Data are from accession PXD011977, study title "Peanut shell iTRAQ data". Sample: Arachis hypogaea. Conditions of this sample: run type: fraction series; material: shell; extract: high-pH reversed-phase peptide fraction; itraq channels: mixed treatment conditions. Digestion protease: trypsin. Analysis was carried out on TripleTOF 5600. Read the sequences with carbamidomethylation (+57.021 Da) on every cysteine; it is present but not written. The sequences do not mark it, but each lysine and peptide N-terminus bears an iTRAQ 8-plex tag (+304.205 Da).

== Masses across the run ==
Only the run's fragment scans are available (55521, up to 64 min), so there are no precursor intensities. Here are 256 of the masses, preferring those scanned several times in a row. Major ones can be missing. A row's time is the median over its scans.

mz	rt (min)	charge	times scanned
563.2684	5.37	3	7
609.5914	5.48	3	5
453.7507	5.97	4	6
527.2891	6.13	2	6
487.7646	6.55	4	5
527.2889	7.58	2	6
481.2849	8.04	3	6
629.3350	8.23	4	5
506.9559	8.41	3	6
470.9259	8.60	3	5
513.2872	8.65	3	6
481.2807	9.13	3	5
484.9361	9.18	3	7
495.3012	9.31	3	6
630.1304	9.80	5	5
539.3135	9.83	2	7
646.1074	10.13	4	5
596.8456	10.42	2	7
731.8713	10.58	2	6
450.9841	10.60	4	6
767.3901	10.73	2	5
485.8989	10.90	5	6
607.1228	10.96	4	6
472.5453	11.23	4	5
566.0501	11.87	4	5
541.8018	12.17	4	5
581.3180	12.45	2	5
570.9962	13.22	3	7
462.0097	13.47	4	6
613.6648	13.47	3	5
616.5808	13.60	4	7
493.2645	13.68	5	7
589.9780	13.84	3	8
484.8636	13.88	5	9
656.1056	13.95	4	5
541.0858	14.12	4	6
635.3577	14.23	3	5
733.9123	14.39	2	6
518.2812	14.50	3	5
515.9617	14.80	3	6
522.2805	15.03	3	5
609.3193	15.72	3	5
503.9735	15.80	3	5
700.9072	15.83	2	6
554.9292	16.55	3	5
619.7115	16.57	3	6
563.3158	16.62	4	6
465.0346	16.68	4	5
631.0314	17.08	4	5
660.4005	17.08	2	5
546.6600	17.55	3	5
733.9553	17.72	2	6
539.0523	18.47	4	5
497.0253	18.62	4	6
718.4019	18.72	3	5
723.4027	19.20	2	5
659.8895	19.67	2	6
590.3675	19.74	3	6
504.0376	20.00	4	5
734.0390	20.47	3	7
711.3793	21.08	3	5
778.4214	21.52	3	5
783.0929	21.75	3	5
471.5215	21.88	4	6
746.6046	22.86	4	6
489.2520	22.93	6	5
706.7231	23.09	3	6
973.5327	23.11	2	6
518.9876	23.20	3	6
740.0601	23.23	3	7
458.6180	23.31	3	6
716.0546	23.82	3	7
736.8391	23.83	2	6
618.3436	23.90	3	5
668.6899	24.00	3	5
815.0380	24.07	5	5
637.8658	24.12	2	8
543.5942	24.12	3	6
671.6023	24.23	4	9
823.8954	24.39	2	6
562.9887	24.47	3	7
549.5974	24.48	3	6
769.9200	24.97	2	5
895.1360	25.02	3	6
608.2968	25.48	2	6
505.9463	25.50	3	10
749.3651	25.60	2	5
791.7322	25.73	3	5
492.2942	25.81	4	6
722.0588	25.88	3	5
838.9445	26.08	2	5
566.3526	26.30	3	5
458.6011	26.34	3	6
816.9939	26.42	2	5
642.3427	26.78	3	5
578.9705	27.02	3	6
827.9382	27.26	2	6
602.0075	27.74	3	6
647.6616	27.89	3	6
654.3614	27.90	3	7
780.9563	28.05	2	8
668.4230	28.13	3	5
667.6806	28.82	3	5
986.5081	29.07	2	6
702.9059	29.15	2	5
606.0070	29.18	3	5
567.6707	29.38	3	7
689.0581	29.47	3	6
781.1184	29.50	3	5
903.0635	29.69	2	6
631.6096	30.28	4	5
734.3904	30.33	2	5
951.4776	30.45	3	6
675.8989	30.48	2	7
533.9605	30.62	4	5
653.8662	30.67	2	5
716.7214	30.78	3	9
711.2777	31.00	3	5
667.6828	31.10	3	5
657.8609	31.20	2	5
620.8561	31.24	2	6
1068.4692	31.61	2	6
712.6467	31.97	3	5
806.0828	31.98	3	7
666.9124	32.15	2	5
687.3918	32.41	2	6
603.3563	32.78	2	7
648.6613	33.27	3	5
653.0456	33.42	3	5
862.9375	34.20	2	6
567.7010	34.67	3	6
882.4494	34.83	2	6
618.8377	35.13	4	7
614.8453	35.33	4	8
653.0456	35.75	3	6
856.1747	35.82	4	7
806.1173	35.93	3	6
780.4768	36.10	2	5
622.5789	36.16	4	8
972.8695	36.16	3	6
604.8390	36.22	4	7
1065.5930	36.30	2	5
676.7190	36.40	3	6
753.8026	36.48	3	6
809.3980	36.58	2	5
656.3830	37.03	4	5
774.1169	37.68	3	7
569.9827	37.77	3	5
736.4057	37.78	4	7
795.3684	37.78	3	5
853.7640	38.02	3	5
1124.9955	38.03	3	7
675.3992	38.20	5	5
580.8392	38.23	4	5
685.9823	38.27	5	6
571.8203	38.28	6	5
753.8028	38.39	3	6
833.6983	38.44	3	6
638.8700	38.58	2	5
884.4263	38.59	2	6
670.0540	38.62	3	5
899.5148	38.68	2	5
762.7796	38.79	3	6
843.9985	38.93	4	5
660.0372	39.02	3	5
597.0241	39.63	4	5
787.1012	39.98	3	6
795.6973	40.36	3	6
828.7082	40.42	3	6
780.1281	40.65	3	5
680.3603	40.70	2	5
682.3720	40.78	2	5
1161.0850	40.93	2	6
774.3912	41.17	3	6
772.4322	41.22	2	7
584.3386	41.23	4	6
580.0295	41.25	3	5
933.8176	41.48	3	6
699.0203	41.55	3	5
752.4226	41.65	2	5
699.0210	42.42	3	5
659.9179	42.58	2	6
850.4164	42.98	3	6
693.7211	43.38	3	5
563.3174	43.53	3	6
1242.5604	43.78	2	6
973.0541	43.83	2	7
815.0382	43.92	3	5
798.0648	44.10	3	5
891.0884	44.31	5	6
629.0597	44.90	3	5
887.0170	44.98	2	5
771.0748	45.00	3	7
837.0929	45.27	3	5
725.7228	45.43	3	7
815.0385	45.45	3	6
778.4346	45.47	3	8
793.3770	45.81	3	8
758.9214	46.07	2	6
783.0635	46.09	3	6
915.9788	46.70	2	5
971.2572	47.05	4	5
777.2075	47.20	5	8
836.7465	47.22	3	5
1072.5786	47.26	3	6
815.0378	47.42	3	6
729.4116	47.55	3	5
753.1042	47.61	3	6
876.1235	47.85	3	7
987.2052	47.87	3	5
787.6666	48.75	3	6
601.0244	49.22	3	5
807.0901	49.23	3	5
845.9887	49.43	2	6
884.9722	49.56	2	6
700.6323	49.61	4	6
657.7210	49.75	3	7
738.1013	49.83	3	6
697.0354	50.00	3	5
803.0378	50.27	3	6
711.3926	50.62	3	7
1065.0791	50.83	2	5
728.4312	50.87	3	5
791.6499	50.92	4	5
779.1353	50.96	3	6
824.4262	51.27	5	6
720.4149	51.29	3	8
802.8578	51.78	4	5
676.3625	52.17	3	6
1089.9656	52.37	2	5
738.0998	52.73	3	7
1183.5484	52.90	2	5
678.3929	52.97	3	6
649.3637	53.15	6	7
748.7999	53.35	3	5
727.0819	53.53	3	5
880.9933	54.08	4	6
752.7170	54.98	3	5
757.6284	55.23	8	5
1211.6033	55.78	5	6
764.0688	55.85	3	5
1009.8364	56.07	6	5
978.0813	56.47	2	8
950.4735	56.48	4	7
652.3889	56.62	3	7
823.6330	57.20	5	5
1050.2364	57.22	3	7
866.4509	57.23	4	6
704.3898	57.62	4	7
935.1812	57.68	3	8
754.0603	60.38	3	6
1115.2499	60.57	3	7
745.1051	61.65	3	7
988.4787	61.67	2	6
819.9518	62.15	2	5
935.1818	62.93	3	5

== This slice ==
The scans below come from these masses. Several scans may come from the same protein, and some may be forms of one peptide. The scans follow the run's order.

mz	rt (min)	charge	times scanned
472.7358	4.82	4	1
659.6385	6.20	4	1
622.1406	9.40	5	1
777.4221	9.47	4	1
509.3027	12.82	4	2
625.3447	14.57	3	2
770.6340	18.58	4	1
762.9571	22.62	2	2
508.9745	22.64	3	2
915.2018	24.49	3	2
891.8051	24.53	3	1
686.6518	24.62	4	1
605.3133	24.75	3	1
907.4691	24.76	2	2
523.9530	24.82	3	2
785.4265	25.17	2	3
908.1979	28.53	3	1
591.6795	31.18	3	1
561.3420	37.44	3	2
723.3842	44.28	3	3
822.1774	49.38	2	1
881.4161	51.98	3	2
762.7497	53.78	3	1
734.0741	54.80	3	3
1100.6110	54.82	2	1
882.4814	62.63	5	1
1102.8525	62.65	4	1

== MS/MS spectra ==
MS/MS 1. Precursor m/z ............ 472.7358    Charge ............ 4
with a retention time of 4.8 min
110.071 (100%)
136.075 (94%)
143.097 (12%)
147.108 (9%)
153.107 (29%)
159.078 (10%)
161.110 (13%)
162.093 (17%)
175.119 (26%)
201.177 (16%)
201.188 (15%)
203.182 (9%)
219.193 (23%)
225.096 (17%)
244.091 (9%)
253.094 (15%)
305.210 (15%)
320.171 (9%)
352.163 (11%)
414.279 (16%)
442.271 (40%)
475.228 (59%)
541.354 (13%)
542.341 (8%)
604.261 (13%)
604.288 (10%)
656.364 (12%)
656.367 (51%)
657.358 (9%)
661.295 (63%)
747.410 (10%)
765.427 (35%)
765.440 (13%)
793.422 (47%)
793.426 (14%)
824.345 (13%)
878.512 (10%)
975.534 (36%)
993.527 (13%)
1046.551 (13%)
Suggested sequence: HVDHISAYGEGNER - 99%
Interpreted peaks: immonium H = 110.071, immonium Y = 136.075, int(SA) = 159.078, y1 = 175.119, int(DH-CO) = 225.096, int(NE) = 244.091, int(DH) = 253.094, cleaved tag = 305.210, int(VDH) = 352.163, a1 = 414.279, b1 = 442.271, y4 = 475.228, y5 = 604.261, b3 = 656.367, y6 = 661.295, a4 = 765.427, b4 = 793.426, y7 = 824.345, b6-H2O = 975.534, b6 = 993.527, b7-H2O = 1046.551

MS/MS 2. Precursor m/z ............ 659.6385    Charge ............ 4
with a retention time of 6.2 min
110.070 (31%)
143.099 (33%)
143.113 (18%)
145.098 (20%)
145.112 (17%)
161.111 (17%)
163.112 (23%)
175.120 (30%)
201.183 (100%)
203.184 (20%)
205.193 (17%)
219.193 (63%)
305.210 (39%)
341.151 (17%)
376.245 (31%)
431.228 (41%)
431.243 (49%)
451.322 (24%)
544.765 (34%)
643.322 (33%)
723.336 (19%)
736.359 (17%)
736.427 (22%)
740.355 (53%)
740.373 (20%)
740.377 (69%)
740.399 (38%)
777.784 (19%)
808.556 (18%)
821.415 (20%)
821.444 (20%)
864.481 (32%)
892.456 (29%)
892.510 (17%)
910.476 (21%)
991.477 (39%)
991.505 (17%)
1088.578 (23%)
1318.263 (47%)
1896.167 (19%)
Suggested sequence: AKIQDKEGIPPDQQR - 99%
Interpreted peaks: y1 = 175.120, int(PDQ) = 341.151, b1 = 376.245, y3 = 431.243, y5 = 643.322, y6-NH3 = 723.336, y10^2+ = 736.427, y6 = 740.373, b2 = 808.556, y8-H2O = 892.456, y8 = 910.476, b9 = 1896.167

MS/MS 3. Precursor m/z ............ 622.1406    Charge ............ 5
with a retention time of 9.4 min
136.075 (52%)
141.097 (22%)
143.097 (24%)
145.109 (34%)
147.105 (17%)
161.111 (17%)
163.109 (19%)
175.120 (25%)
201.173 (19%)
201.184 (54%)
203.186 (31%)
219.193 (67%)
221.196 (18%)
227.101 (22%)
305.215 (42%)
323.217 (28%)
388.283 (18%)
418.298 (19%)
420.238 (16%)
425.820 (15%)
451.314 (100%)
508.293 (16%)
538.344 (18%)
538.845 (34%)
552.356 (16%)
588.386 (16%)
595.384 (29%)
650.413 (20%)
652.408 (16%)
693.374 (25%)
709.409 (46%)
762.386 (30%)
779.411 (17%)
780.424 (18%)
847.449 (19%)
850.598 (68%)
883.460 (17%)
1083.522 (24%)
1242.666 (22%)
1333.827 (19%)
Suggested sequence: LKPEVGTTGSDGSSEVASSGGGSK - 90%
Interpreted peaks: b1 = 418.298, y1 = 451.314, y2 = 538.344, b4^2+ = 538.845, b5^2+ = 588.386, y5 = 709.409, y6-NH3 = 779.411, b2 = 850.598, y7 = 883.460, b7 = 1333.827

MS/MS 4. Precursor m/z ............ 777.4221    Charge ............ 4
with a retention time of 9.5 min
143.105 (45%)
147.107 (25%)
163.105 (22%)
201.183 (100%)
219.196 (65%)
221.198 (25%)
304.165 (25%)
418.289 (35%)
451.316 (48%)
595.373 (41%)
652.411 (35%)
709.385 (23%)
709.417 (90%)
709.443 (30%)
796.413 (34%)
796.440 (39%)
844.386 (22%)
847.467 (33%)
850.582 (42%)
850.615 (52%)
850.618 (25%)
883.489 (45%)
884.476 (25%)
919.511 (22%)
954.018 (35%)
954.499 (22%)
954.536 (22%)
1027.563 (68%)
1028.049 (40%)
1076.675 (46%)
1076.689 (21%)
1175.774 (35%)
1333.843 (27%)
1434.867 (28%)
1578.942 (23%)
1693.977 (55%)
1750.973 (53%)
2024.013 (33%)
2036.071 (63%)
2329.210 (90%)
Same neutral mass as scan 3, in a different charge state and at about the same time. The peaks in common include that scan's b1, b2, b7, y1 and y5.
Suggested sequence: LKPEVGTTGSDGSSEVASSGGGSK - 99%
Interpreted peaks: b1 = 418.289, y1 = 451.316, y3 = 595.373, y5 = 709.417, y6 = 796.440, b11^2+ = 847.467, b2 = 850.582, y7 = 883.489, b13^2+ = 919.511, b14-H2O^2+ = 954.018, y8 = 954.499, b15^2+ = 1027.563, b4 = 1076.689, b5 = 1175.774, b7 = 1333.843, b8 = 1434.867, b10 = 1578.942, b11 = 1693.977, b12 = 1750.973, b15-H2O = 2036.071

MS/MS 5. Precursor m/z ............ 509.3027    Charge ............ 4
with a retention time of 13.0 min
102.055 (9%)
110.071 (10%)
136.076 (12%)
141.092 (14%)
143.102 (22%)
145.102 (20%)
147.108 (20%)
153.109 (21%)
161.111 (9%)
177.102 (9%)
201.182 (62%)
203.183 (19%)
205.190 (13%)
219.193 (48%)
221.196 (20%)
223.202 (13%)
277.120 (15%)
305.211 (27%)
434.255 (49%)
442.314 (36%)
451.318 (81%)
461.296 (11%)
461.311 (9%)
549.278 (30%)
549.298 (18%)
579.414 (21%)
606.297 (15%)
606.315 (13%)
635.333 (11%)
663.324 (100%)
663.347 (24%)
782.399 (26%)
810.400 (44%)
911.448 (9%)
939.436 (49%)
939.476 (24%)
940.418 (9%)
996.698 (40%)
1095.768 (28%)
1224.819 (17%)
Suggested sequence: EDGGFEVIKK - 99%
Interpreted peaks: immonium E = 102.055, int(FE) = 277.120, cleaved tag = 305.211, b1 = 434.255, y2^2+ = 442.314, y1 = 451.318, b2 = 549.278, b3 = 606.297, a4 = 635.333, b4 = 663.324, a5 = 782.399, b5 = 810.400, b6 = 939.436, y3 = 996.698, y4 = 1095.768, y5 = 1224.819

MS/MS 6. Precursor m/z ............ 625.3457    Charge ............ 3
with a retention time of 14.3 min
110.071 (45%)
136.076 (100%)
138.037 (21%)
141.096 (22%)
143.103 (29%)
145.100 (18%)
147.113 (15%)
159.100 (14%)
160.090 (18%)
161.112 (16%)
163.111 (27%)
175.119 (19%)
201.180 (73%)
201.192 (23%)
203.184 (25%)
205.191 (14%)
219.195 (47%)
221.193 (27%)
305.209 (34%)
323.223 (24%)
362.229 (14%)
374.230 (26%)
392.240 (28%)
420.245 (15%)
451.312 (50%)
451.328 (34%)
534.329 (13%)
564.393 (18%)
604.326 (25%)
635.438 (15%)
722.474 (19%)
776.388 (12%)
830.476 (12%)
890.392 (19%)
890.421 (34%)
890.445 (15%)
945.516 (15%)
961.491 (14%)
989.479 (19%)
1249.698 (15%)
Suggested sequence: SPDGN(deam)GGVYSALK - 95%
Interpreted peaks: immonium Y = 136.076, b1 = 392.240, y1 = 451.312, y2 = 564.393, b3 = 604.326, y3 = 635.438, y4 = 722.474, b5 = 776.388, b7 = 890.421, a8 = 961.491, b8 = 989.479

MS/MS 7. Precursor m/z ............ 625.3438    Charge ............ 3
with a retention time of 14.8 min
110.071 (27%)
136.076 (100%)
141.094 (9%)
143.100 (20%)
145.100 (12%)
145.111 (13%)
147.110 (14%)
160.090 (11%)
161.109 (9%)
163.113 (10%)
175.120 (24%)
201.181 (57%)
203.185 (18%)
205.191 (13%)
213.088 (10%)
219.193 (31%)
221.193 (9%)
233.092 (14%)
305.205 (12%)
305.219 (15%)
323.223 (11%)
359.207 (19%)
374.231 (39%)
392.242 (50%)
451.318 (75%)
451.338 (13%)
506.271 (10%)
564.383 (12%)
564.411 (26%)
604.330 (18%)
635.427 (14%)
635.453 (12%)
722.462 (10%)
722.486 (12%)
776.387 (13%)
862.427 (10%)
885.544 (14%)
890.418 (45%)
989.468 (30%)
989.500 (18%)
Same precursor as scan 6 and at about the same time. The peaks in common include that scan's b1, b3, b5, b7, b8, y1, y3 and y4.
Suggested sequence: SPDGN(deam)GGVYSALK - 98%
Interpreted peaks: immonium Y = 136.076, int(PD) = 213.088, b1 = 392.242, y1 = 451.318, y2 = 564.411, b3 = 604.330, y3 = 635.427, y4 = 722.462, b5 = 776.387, a7 = 862.427, y5 = 885.544, b7 = 890.418, b8 = 989.468

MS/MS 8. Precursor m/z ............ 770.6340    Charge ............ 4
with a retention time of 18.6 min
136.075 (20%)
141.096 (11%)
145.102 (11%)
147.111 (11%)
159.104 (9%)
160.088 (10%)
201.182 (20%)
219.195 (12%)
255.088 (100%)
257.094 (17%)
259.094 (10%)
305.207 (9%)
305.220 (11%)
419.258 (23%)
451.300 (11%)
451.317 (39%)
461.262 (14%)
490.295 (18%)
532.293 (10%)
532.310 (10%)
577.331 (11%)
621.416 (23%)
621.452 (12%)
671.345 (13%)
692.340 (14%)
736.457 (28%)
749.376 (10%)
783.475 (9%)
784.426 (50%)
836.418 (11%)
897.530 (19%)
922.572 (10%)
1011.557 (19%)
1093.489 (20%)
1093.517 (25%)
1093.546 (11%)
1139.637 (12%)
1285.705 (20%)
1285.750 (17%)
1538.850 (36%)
Suggested sequence: NASN(deam)GSQEPSSNPGYAQYSVDGLK - 85%; alternatively anything else - 15%
Interpreted peaks: immonium Y = 136.075, b1 = 419.258, y1 = 451.317, b2 = 490.295, b3 = 577.331, y3 = 621.416, b4 = 692.340, y4 = 736.457, b5 = 749.376, b6 = 836.418, b8 = 1093.517

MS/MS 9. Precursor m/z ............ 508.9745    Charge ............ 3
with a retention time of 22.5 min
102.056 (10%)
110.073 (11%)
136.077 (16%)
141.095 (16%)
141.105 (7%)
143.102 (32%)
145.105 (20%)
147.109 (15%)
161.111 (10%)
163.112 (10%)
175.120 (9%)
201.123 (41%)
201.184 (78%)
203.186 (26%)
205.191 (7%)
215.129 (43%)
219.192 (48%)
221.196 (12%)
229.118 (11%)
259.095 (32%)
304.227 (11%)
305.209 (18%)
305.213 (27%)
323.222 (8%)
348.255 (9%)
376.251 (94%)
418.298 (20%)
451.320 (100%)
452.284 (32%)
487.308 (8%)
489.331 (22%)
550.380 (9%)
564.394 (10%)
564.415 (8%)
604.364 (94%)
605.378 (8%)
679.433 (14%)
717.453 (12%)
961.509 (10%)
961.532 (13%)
Suggested sequence: AIDLEDIK - 99%
Interpreted peaks: immonium E = 102.056, int(ID-CO) = 201.123, int(ID) = 229.118, cleaved tag = 305.213, a1 = 348.255, b1 = 376.251, y1 = 451.320, y5-H2O^2+ = 452.284, b2 = 489.331, y2 = 564.394, b3 = 604.364, y3 = 679.433, b4 = 717.453, b6 = 961.509

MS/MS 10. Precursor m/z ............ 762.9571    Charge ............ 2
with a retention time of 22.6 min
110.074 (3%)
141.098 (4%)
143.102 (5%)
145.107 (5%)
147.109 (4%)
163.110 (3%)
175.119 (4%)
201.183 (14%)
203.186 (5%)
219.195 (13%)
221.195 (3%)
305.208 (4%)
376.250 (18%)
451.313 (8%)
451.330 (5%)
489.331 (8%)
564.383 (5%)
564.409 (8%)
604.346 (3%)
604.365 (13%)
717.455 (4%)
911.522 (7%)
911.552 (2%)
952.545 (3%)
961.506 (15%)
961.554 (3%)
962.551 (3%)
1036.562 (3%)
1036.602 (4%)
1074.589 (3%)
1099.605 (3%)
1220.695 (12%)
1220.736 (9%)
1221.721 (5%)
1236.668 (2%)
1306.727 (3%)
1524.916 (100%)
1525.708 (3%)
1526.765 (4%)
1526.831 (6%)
The same neutral mass as scan 9, at another charge and at about the same time. Recurring here: that scan's b1, b2, b3, b4, b6 and y1.
Suggested sequence: AIDLEDIK - 99%
Interpreted peaks: b1 = 376.250, y1 = 451.313, b2 = 489.331, y2 = 564.409, b3 = 604.365, b4 = 717.455, b6 = 961.506, y6 = 1036.602, b7 = 1074.589, precursor = 1524.916

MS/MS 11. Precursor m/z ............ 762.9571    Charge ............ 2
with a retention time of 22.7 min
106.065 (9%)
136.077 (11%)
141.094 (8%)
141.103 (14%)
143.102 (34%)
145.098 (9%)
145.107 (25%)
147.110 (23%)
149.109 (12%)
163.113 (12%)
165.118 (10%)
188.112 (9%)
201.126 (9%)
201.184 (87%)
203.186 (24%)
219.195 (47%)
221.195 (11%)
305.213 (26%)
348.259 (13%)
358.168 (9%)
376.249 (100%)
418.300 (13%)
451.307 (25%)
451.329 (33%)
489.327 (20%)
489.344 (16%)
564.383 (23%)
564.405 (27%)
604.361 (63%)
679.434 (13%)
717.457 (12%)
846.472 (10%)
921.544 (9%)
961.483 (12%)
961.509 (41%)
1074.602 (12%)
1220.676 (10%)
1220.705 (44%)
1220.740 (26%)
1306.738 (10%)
The same precursor as scan 10 and at about the same time. The peaks in common include that scan's b1, b2, b3, b4, b6, b7 and y2.
Suggested sequence: AIDLEDIK - 99%
Interpreted peaks: cleaved tag = 305.213, a1 = 348.259, b1 = 376.249, b2 = 489.327, y2 = 564.405, b3 = 604.361, y3 = 679.434, b4 = 717.457, b5 = 846.472, y5 = 921.544, b6 = 961.509, b7 = 1074.602

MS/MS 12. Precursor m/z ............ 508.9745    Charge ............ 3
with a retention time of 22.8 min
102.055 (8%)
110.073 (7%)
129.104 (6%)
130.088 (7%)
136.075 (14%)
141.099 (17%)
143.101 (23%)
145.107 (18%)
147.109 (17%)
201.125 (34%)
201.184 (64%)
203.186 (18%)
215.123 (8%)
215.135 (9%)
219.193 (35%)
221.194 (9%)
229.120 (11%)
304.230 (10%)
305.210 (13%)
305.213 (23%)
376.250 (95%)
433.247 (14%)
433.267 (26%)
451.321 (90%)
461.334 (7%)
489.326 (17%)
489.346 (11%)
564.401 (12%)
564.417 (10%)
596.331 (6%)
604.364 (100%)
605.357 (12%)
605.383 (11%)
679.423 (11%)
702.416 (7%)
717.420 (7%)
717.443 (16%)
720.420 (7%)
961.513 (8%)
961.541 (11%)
Same precursor as scan 9 and at about the same time. Shared peaks include that scan's b1, b2, b3, b4, b6, y1, y2 and y3.
Suggested sequence: AIDLEDIK - 99%
Interpreted peaks: immonium E = 102.055, int(ID-CO) = 201.125, int(ID) = 229.120, cleaved tag = 305.213, b1 = 376.250, y1 = 451.321, a2 = 461.334, b2 = 489.326, y2 = 564.401, b3 = 604.364, y3 = 679.423, b4 = 717.443, b6 = 961.513

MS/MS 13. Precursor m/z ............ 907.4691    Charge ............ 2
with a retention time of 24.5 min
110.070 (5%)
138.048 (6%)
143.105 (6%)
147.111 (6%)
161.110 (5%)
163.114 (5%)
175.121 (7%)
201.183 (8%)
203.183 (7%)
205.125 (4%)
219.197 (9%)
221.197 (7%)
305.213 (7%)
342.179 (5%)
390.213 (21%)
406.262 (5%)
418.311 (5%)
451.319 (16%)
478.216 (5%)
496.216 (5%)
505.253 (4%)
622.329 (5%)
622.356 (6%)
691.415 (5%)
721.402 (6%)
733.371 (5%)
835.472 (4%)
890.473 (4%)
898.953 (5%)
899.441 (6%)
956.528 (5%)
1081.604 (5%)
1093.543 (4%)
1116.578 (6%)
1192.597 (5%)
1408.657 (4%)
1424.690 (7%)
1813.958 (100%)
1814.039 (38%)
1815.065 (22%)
Suggested sequence: TTDVNFVLDDGTGR - 90%
Interpreted peaks: y1 = 175.121, cleaved tag = 305.213, y4 = 390.213, b1 = 406.262, b3 = 622.329, b4 = 721.402, precursor-NH3^2+ = 898.953, b7 = 1081.604, y10 = 1093.543, y11 = 1192.597, y13 = 1408.657

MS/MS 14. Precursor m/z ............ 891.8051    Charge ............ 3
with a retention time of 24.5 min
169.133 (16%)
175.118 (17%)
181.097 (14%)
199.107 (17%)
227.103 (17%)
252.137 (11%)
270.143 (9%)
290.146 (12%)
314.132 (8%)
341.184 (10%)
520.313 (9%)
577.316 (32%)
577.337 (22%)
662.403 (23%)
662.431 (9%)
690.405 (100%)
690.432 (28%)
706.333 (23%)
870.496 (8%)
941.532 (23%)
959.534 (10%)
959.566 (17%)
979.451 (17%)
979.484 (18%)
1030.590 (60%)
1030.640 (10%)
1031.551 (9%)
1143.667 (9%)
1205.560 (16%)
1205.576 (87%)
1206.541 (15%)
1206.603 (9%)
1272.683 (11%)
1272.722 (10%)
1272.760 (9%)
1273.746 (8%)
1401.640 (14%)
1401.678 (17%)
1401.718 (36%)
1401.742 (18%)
Suggested sequence: SQGLPTAAIEPVPESSVSTVEDR - 99%
Interpreted peaks: y1 = 175.118, int(PT-H2O) = 181.097, int(PT) = 199.107, int(EP) = 227.103, int(PTA) = 270.143, y2 = 290.146, int(PES) = 314.132, b2 = 520.313, b3 = 577.316, b4 = 690.405, y6 = 706.333, b6-H2O = 870.496, b7-H2O = 941.532, b7 = 959.534, y9 = 979.484, b8 = 1030.590, b9 = 1143.667, y11 = 1205.560, b10 = 1272.722, y13 = 1401.678

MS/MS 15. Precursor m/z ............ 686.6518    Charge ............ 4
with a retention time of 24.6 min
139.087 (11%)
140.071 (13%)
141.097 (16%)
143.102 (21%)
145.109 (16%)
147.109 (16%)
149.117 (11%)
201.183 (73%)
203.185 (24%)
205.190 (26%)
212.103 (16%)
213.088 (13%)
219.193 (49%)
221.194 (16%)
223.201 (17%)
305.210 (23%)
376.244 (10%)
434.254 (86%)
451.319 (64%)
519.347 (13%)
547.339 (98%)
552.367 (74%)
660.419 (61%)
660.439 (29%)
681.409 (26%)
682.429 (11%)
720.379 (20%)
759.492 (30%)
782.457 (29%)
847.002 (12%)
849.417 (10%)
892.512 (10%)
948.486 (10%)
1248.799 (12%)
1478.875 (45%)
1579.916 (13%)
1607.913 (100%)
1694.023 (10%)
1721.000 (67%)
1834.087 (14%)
Suggested sequence: ELIVGKDDELLQTETK - 99%
Interpreted peaks: cleaved tag = 305.210, b1 = 434.254, y1 = 451.319, a2 = 519.347, b2 = 547.339, y2 = 552.367, b3 = 660.419, y3 = 681.409, b7^2+ = 682.429, int(GKDD) = 720.379, b4 = 759.492, y4 = 782.457, y5-H2O = 892.512, b6 = 1248.799, b8 = 1478.875, a9 = 1579.916, b9 = 1607.913, b10 = 1721.000, b11 = 1834.087

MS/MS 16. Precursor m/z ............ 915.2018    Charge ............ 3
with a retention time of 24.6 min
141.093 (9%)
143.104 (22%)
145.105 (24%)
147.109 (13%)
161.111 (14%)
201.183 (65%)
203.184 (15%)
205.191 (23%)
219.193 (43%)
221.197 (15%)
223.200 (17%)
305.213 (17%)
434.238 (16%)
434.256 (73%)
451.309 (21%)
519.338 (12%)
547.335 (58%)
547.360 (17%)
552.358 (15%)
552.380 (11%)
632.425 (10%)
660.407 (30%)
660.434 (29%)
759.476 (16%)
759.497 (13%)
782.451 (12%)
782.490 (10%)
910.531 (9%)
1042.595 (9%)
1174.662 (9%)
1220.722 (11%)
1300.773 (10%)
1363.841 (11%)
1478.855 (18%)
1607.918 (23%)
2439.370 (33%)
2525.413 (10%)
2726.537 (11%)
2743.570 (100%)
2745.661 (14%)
Same neutral mass as scan 15, in a different charge state and at about the same time. Shared peaks include scan 15's b1, b2, b3, b4, b8, b9, y2 and y4.
Suggested sequence: ELIVGKDDELLQTETK - 99%
Interpreted peaks: cleaved tag = 305.213, b1 = 434.256, a2 = 519.338, b2 = 547.335, y2 = 552.358, a3 = 632.425, b3 = 660.434, b4 = 759.497, y4 = 782.451, y5 = 910.531, y13^2+ = 1042.595, b7 = 1363.841, b8 = 1478.855, b9 = 1607.918

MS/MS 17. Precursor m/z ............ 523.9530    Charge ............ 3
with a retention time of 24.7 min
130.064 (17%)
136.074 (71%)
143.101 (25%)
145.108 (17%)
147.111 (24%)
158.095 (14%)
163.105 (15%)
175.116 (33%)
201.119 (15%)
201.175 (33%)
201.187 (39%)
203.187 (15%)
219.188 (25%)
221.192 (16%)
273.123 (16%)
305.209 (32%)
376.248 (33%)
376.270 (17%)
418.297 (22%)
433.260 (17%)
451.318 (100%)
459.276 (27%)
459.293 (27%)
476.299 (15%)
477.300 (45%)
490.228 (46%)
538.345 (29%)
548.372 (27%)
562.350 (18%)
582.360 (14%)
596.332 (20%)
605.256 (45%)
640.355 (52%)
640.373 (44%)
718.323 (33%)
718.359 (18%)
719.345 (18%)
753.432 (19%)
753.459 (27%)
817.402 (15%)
Suggested sequence: ATYLVLDEADR - 99%
Interpreted peaks: immonium Y = 136.074, y1-NH3 = 158.095, y1 = 175.116, y2-NH3 = 273.123, cleaved tag = 305.209, b1 = 376.248, b2-H2O = 459.293, b2 = 477.300, y4 = 490.228, y5 = 605.256, b3 = 640.355, y6 = 718.323, b4 = 753.432, y7 = 817.402

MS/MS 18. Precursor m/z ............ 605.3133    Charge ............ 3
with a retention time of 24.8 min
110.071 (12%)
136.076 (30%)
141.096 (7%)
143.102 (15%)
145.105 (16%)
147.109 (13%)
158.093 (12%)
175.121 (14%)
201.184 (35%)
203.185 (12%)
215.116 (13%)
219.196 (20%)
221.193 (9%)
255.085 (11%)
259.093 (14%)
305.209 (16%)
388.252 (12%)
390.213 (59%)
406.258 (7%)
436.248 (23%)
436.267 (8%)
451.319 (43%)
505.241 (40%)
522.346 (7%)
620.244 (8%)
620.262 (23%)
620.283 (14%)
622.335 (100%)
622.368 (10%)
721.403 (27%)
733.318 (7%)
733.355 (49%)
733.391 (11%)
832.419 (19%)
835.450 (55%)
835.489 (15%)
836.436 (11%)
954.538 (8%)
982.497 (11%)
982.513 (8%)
The same neutral mass as scan 13, in a different charge state and at about the same time. Shared peaks include scan 13's b1, b3, b4, y1 and y4.
Suggested sequence: TTDVNFVLDDGTGR - 99%
Interpreted peaks: y1-NH3 = 158.093, y1 = 175.121, y2-NH3 = 215.116, y4 = 390.213, b1 = 406.258, y5 = 505.241, y6 = 620.262, b3 = 622.335, b4 = 721.403, y7 = 733.355, y8 = 832.419, b5 = 835.450, b6 = 982.513

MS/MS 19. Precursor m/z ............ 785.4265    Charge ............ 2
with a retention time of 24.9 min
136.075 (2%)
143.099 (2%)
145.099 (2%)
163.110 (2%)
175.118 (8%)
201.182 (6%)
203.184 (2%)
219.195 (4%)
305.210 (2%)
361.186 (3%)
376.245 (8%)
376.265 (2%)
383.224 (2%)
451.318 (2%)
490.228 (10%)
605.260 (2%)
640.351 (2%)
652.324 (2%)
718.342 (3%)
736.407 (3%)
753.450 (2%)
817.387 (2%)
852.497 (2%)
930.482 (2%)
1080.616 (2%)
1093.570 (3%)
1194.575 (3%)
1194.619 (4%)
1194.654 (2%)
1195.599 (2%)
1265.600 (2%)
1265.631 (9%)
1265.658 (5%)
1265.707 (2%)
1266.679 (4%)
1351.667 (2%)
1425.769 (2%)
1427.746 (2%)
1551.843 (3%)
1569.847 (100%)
Same neutral mass as scan 17, at another charge and at about the same time. Recurring here: that scan's b1, b3, b4, y1, y4 and y5.
Suggested sequence: ATYLVLDEADR - 99%
Interpreted peaks: immonium Y = 136.075, y1 = 175.118, y3 = 361.186, b1 = 376.245, y4 = 490.228, y5 = 605.260, b3 = 640.351, y6 = 718.342, b4 = 753.450, b5 = 852.497, y8 = 930.482, b7 = 1080.616, y9 = 1093.570, y10 = 1194.619, precursor = 1569.847

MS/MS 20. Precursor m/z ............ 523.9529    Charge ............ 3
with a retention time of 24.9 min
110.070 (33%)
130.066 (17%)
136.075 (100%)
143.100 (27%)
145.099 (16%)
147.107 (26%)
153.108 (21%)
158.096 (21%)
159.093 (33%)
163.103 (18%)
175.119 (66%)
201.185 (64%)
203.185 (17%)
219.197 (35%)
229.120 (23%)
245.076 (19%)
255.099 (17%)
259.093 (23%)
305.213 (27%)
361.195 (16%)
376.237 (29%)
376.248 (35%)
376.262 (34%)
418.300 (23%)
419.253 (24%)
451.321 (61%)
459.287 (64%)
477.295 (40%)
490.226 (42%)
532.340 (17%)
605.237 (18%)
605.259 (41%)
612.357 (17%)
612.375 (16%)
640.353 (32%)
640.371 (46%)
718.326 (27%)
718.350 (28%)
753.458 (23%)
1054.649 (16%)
Same precursor as scan 17 and at about the same time. The peaks in common include scan 17's b1, b2, b3, y1, y4, y5 and y6.
Suggested sequence: ATYLVLDEADR - 99%
Interpreted peaks: immonium Y = 136.075, y1 = 175.119, cleaved tag = 305.213, b1 = 376.248, b2-H2O = 459.287, b2 = 477.295, y4 = 490.226, y5 = 605.259, a3 = 612.375, b3 = 640.353, y6 = 718.326, b4 = 753.458

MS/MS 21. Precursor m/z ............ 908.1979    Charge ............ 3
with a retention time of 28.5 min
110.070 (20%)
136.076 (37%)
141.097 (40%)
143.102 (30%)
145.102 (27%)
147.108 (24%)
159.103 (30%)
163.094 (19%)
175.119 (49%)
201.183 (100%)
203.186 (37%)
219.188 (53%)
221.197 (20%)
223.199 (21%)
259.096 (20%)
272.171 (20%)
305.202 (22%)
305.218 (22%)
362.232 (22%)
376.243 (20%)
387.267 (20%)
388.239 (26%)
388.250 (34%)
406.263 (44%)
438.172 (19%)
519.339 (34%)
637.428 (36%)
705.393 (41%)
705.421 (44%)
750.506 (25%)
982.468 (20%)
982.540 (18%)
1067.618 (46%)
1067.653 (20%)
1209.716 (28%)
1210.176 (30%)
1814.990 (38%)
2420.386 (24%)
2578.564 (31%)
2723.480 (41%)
Suggested sequence: TLADYNIQKESTLHLVLR - 90%
Interpreted peaks: immonium H = 110.070, immonium Y = 136.076, y1 = 175.119, y3 = 387.267, b1 = 406.263, b2 = 519.339, b4 = 705.421, y6 = 750.506, y9 = 1067.618

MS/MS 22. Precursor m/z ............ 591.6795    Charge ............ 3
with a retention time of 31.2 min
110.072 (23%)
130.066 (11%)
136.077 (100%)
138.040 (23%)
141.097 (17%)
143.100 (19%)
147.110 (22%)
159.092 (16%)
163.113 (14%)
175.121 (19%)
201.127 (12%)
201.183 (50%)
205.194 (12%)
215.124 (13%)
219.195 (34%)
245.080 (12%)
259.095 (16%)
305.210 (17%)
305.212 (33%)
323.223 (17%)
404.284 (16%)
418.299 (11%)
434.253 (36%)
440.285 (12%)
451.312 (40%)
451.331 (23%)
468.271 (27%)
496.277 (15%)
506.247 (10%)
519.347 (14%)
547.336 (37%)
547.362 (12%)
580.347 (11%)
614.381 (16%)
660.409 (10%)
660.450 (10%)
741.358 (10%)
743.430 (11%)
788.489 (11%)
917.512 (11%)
Suggested sequence: EIIQELEYK - 99%
Interpreted peaks: immonium Y = 136.077, cleaved tag = 305.212, b1 = 434.253, y1 = 451.312, a2 = 519.347, b2 = 547.336, y2 = 614.381, y3 = 743.430, b4 = 788.489, b5 = 917.512

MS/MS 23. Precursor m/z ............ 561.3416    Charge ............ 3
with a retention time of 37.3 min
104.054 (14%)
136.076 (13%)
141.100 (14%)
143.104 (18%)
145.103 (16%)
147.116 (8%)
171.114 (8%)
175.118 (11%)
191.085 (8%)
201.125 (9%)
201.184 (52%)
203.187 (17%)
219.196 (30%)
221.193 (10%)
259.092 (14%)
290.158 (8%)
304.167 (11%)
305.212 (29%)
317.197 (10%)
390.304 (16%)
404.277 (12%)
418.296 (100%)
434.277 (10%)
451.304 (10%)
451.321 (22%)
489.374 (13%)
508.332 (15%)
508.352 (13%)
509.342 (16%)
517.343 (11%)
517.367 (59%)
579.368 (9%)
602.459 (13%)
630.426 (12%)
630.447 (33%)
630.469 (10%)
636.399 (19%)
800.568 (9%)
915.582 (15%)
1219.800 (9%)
Suggested sequence: LVLLGDMGAGK - 90%; alternatively IVLLGDMGAGK - 10%
The I/L forms fit the peaks equally well.
Interpreted peaks under the best match: immonium M = 104.054, int(LG) = 171.114, cleaved tag = 305.212, a1 = 390.304, b1 = 418.296, y1 = 451.321, a2 = 489.374, y2 = 508.332, b2 = 517.367, y3 = 579.368, a3 = 602.459, b3 = 630.447, y4 = 636.399, b5 = 800.568, b6 = 915.582

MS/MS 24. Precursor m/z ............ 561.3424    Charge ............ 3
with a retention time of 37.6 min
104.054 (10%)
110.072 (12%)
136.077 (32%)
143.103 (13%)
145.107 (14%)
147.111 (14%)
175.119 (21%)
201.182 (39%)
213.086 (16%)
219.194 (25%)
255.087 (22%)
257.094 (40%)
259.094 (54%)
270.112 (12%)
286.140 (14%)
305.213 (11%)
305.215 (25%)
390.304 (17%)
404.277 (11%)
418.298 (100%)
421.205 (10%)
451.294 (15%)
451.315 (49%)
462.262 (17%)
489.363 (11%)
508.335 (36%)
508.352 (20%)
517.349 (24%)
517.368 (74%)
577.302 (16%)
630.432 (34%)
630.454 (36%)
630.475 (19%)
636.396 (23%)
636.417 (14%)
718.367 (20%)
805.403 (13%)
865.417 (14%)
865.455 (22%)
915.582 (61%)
The same precursor as scan 23 and at about the same time. Recurring here: that scan's b1, b2, b3, b6, y1, y2 and y4.
Suggested sequence: LVLLGDMGAGK - 90%; alternatively IVLLGDMGAGK - 10%
The I/L forms fit the peaks equally well.
Interpreted peaks under the best match: immonium M = 104.054, int(LGD) = 286.140, cleaved tag = 305.213, a1 = 390.304, b1 = 418.298, y1 = 451.315, a2 = 489.363, y2 = 508.335, b2 = 517.368, b3 = 630.454, y4 = 636.396, y6-NH3 = 865.455, b6 = 915.582

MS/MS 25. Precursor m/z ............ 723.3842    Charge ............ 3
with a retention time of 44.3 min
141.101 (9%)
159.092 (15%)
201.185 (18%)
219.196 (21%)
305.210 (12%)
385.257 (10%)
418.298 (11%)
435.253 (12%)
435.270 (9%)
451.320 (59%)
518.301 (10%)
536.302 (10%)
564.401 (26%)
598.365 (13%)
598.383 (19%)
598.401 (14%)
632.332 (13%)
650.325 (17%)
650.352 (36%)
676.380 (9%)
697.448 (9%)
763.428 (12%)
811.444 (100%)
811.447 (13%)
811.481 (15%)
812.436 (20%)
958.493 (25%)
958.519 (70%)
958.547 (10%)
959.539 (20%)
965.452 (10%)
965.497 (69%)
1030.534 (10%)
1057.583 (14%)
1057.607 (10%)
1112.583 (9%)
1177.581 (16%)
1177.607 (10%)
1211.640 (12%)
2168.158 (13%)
Suggested sequence: LQ(deam)ESERESSSLVETLR - 65%; alternatively anything else - 35%
Interpreted peaks: b1 = 418.298, y4 = 518.301, b3 = 676.380, b4 = 763.428, b6-H2O = 1030.534, b7 = 1177.607, precursor = 2168.158

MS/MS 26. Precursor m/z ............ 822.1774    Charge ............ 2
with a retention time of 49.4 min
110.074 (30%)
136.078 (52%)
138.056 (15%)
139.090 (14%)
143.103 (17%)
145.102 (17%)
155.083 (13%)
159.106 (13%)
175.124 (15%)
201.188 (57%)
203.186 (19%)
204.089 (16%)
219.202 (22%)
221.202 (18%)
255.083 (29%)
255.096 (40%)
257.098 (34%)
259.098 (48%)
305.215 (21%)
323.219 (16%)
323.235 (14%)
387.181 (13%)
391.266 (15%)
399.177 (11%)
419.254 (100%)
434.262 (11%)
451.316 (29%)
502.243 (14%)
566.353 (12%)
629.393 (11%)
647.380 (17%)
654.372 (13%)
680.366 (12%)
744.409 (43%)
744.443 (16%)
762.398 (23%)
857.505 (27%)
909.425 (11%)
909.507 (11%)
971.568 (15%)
Suggested sequence: not identified

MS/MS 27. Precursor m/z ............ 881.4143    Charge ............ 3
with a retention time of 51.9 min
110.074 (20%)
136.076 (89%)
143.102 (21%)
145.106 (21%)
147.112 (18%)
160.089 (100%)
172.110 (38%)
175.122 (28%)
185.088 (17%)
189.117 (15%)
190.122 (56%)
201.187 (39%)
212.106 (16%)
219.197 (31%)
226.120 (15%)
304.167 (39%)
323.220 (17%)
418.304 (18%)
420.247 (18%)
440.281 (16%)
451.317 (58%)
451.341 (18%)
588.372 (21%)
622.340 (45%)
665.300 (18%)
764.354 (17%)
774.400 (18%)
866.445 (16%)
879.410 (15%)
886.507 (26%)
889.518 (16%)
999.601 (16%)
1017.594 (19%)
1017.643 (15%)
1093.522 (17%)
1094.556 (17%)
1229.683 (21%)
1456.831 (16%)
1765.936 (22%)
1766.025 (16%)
Suggested sequence: STEPFLDEYYLTDVEETMR - 90%
Interpreted peaks: immonium Y = 136.076, y1 = 175.122, b3 = 622.340, y5 = 665.300, y6 = 764.354, b5 = 866.445, y9 = 1093.522, b7 = 1094.556

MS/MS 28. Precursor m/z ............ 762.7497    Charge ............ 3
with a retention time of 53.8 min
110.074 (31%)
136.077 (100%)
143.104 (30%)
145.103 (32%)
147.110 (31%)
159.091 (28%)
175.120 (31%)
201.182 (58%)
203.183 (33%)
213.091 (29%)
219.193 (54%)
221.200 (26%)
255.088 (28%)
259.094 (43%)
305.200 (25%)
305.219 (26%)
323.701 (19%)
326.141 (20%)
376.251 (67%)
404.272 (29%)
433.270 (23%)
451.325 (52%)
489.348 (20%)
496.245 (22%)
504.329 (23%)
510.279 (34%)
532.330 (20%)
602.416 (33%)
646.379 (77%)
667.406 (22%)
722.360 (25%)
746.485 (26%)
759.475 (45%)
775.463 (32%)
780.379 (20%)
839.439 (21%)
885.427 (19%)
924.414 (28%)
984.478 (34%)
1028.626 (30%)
Suggested sequence: GAAAAIIVYDITTPDSFTR - 90%
Interpreted peaks: immonium Y = 136.077, y1 = 175.120, b2 = 433.270, b5 = 646.379, y6 = 722.360, b6 = 759.475

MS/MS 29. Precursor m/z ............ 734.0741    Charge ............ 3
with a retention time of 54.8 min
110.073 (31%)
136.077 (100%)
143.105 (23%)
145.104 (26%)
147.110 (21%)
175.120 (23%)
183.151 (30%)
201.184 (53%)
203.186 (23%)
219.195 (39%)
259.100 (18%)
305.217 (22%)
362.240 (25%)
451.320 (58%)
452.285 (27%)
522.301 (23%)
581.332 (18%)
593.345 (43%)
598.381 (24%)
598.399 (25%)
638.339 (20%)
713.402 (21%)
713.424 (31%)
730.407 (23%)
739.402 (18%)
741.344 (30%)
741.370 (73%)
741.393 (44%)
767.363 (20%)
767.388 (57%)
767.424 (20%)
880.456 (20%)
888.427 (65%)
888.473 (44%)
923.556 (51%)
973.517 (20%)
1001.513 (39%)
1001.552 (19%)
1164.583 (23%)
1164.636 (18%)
Suggested sequence: GTYDFLYLPIDFK - 99%
Interpreted peaks: immonium Y = 136.077, b1 = 362.240, y1 = 451.320, y2 = 598.381, y3 = 713.424, b4 = 741.370, b5 = 888.427, y5 = 923.556, b6 = 1001.513, b7 = 1164.583

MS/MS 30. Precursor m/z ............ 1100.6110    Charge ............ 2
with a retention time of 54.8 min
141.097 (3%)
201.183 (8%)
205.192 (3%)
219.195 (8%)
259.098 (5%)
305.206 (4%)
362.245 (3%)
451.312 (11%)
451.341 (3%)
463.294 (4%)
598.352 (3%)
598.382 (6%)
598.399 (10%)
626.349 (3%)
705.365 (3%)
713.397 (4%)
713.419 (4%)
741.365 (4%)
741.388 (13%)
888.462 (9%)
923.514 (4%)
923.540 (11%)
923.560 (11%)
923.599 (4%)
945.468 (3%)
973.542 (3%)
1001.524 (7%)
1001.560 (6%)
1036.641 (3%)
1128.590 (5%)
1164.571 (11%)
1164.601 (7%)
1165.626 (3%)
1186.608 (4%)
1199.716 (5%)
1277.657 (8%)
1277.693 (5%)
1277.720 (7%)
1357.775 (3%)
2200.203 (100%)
Same neutral mass as scan 29, at another charge and at about the same time. The peaks in common include scan 29's b4, b6, b7, y1, y2, y3 and y5.
Suggested sequence: GTYDFLYLPIDFK - 99%
Interpreted peaks: y1 = 451.312, b2 = 463.294, a3 = 598.352, y2 = 598.382, b3 = 626.349, y3 = 713.419, b4 = 741.365, b5 = 888.462, y5 = 923.560, b6 = 1001.524, y6 = 1036.641, b7 = 1164.601, y7 = 1199.716, b8 = 1277.657

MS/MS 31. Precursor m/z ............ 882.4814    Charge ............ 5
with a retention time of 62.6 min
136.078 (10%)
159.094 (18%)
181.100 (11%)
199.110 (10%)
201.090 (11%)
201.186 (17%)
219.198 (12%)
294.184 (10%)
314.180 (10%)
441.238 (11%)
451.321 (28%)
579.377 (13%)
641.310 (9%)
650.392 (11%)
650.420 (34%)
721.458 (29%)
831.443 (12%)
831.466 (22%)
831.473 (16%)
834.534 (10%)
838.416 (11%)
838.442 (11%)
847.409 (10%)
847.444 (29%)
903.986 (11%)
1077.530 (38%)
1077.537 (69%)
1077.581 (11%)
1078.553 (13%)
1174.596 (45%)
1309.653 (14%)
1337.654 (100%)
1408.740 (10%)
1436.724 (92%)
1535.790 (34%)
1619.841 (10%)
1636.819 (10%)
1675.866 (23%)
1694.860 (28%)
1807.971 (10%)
Suggested sequence: RPASN(deam)MDPYVVTGLLAETTLLWEPTLEAEALAAQK - 50%; alternatively R(cit)PASNMDPYVVTGLLAETTLLWEPTLEAEALAAQK - 35%; alternatively anything else - 15%
Same sequence; the site is what is uncertain.
Interpreted peaks under the best match: immonium Y = 136.078, immonium W = 159.094, int(PT-H2O) = 181.100, int(PT) = 199.110, int(AE) = 201.090, int(EPTL) = 441.238, y1 = 451.321, y2 = 579.377, y3 = 650.420, y4 = 721.458, b5 = 831.466, y5 = 834.534, b13-H2O^2+ = 838.416, b13^2+ = 847.444, b14^2+ = 903.986, b7 = 1077.530, b8 = 1174.596, a9 = 1309.653, b9 = 1337.654, b10 = 1436.724, b11 = 1535.790, b12-NH3 = 1619.841, b12 = 1636.819, b13-H2O = 1675.866

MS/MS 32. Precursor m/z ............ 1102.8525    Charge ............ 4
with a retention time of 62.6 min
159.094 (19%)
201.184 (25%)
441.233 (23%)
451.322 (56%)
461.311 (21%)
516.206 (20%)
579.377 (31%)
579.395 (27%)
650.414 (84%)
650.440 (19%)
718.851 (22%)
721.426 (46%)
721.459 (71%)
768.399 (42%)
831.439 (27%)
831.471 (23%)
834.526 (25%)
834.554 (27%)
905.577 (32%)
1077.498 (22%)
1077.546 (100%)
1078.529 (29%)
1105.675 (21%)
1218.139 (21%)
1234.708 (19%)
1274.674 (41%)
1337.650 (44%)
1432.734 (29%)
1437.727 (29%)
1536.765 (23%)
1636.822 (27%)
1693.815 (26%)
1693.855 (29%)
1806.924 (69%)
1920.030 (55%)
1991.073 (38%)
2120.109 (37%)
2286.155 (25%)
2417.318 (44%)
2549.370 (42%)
Suggested sequence: RPASN(deam)MDPYVVTGLLAETTLLWEPTLEAEALAAQK - 95%
Interpreted peaks: immonium W = 159.094, int(EPTL) = 441.233, y1 = 451.322, b1 = 461.311, y2 = 579.377, y3 = 650.414, b10^2+ = 718.851, y4 = 721.459, b11^2+ = 768.399, b5 = 831.471, y5 = 834.526, y6 = 905.577, b7 = 1077.546, b20^2+ = 1218.139, y9 = 1234.708, b21^2+ = 1274.674, b9 = 1337.650, b12 = 1636.822, b13 = 1693.855, b14 = 1806.924, b15 = 1920.030, b16 = 1991.073, b17 = 2120.109

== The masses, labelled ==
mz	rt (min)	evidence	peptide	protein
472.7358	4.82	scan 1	HVDHISAYGEGNER	Glutamine synthetase (A0A445DJX1)
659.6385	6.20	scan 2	AKIQDKEGIPPDQQR	Polyubiquitin (A0A445A4C5)
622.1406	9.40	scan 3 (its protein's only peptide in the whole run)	LKPEVGTTGSDGSSEVASSGGGSK	AAA+ ATPase domain-containing protein (A0A445C7Y3) (rests on one peptide)
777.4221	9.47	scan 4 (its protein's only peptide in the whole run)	LKPEVGTTGSDGSSEVASSGGGSK	AAA+ ATPase domain-containing protein (A0A445C7Y3) (rests on one peptide)
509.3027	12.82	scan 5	EDGGFEVIKK	Glutamine synthetase (A0A445DJX1)
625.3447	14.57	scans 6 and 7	SPDGN(deam)GGVYSALK	UDP-N-acetylglucosamine diphosphorylase (A0A444ZSW4)
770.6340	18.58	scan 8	NASN(deam)GSQEPSSNPGYAQYSVDGLK	Replication protein A C-terminal domain-containing protein (A0A444YUM3)
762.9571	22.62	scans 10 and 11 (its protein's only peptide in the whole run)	AIDLEDIK	MHD domain-containing protein (A0A445DPR4) (rests on one peptide)
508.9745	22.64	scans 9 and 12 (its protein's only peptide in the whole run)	AIDLEDIK	MHD domain-containing protein (A0A445DPR4) (rests on one peptide)
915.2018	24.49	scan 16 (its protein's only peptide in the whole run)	ELIVGKDDELLQTETK	NAD(P)-binding domain-containing protein (A0A445AJ72) (rests on one peptide)
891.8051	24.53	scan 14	SQGLPTAAIEPVPESSVSTVEDR	UDP-N-acetylglucosamine diphosphorylase (A0A444ZSW4)
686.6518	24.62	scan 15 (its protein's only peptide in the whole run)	ELIVGKDDELLQTETK	NAD(P)-binding domain-containing protein (A0A445AJ72) (rests on one peptide)
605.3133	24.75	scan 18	TTDVNFVLDDGTGR	Replication protein A C-terminal domain-containing protein (A0A444YUM3)
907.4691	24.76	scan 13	TTDVNFVLDDGTGR	Replication protein A C-terminal domain-containing protein (A0A444YUM3)
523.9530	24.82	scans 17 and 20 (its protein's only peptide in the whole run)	ATYLVLDEADR	RNA helicase (A0A445CMR5) (rests on one peptide)
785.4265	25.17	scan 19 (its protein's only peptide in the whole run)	ATYLVLDEADR	RNA helicase (A0A445CMR5) (rests on one peptide)
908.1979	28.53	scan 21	TLADYNIQKESTLHLVLR	Polyubiquitin (A0A445A4C5)
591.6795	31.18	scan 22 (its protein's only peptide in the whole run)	EIIQELEYK	AT3G52170-like helix-turn-helix domain-containing protein (A0A445D4H3) (rests on one peptide)
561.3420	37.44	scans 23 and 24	LVLLGDMGAGK	Ras-related protein RHN1 (A0A445DQ87)
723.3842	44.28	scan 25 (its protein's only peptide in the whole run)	LQ(deam)ESERESSSLVETLR (uncertain)	FHA domain-containing protein (A0A445E9A0), if the peptide is right (rests on one peptide)
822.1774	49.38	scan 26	no label	-
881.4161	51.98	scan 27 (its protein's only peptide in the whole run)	STEPFLDEYYLTDVEETMR	Demethylmenaquinone methyltransferase (A0A6B9V2E9) (rests on one peptide)
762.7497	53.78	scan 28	GAAAAIIVYDITTPDSFTR	Ras-related protein RHN1 (A0A445DQ87)
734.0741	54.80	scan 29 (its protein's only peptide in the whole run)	GTYDFLYLPIDFK	RRM domain-containing protein (A0A444XWP7) (rests on one peptide)
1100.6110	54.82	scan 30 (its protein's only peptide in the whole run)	GTYDFLYLPIDFK	RRM domain-containing protein (A0A444XWP7) (rests on one peptide)
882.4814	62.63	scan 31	RPASN(deam)MDPYVVTGLLAETTLLWEPTLEAEALAAQK (site uncertain)	Glutamine synthetase (A0A445DJX1)
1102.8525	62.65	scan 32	RPASN(deam)MDPYVVTGLLAETTLLWEPTLEAEALAAQK	Glutamine synthetase (A0A445DJX1)

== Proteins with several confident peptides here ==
- Scans 1, 5, 31 and 32: 3 peptides of Glutamine synthetase (Ahy_A04g021317, A0A445DJX1). These scans cover residues 319-328, 337-350 and 393-427 of its 842 residues.
- Scans 2 and 21: 2 peptides of Polyubiquitin (Ahy_A03g015035, A0A445A4C5). These scans cover residues 28-42 and 55-72 of its 457 residues.
- Scans 6, 7 and 14: 2 peptides of UDP-N-acetylglucosamine diphosphorylase (Ahy_B03g062042, A0A444ZSW4). These scans cover residues 74-96 and 251-263 of its 507 residues.
- Scans 8, 13 and 18: 2 peptides of Replication protein A C-terminal domain-containing protein (Ahy_B06g085469, A0A444YUM3). These scans cover residues 86-99 and 193-216 of its 279 residues.
- Scans 23, 24 and 28: 2 peptides of Ras-related protein RHN1 (Ahy_A03g011240, A0A445DQ87). These scans cover residues 84-94 and 153-171 of its 272 residues.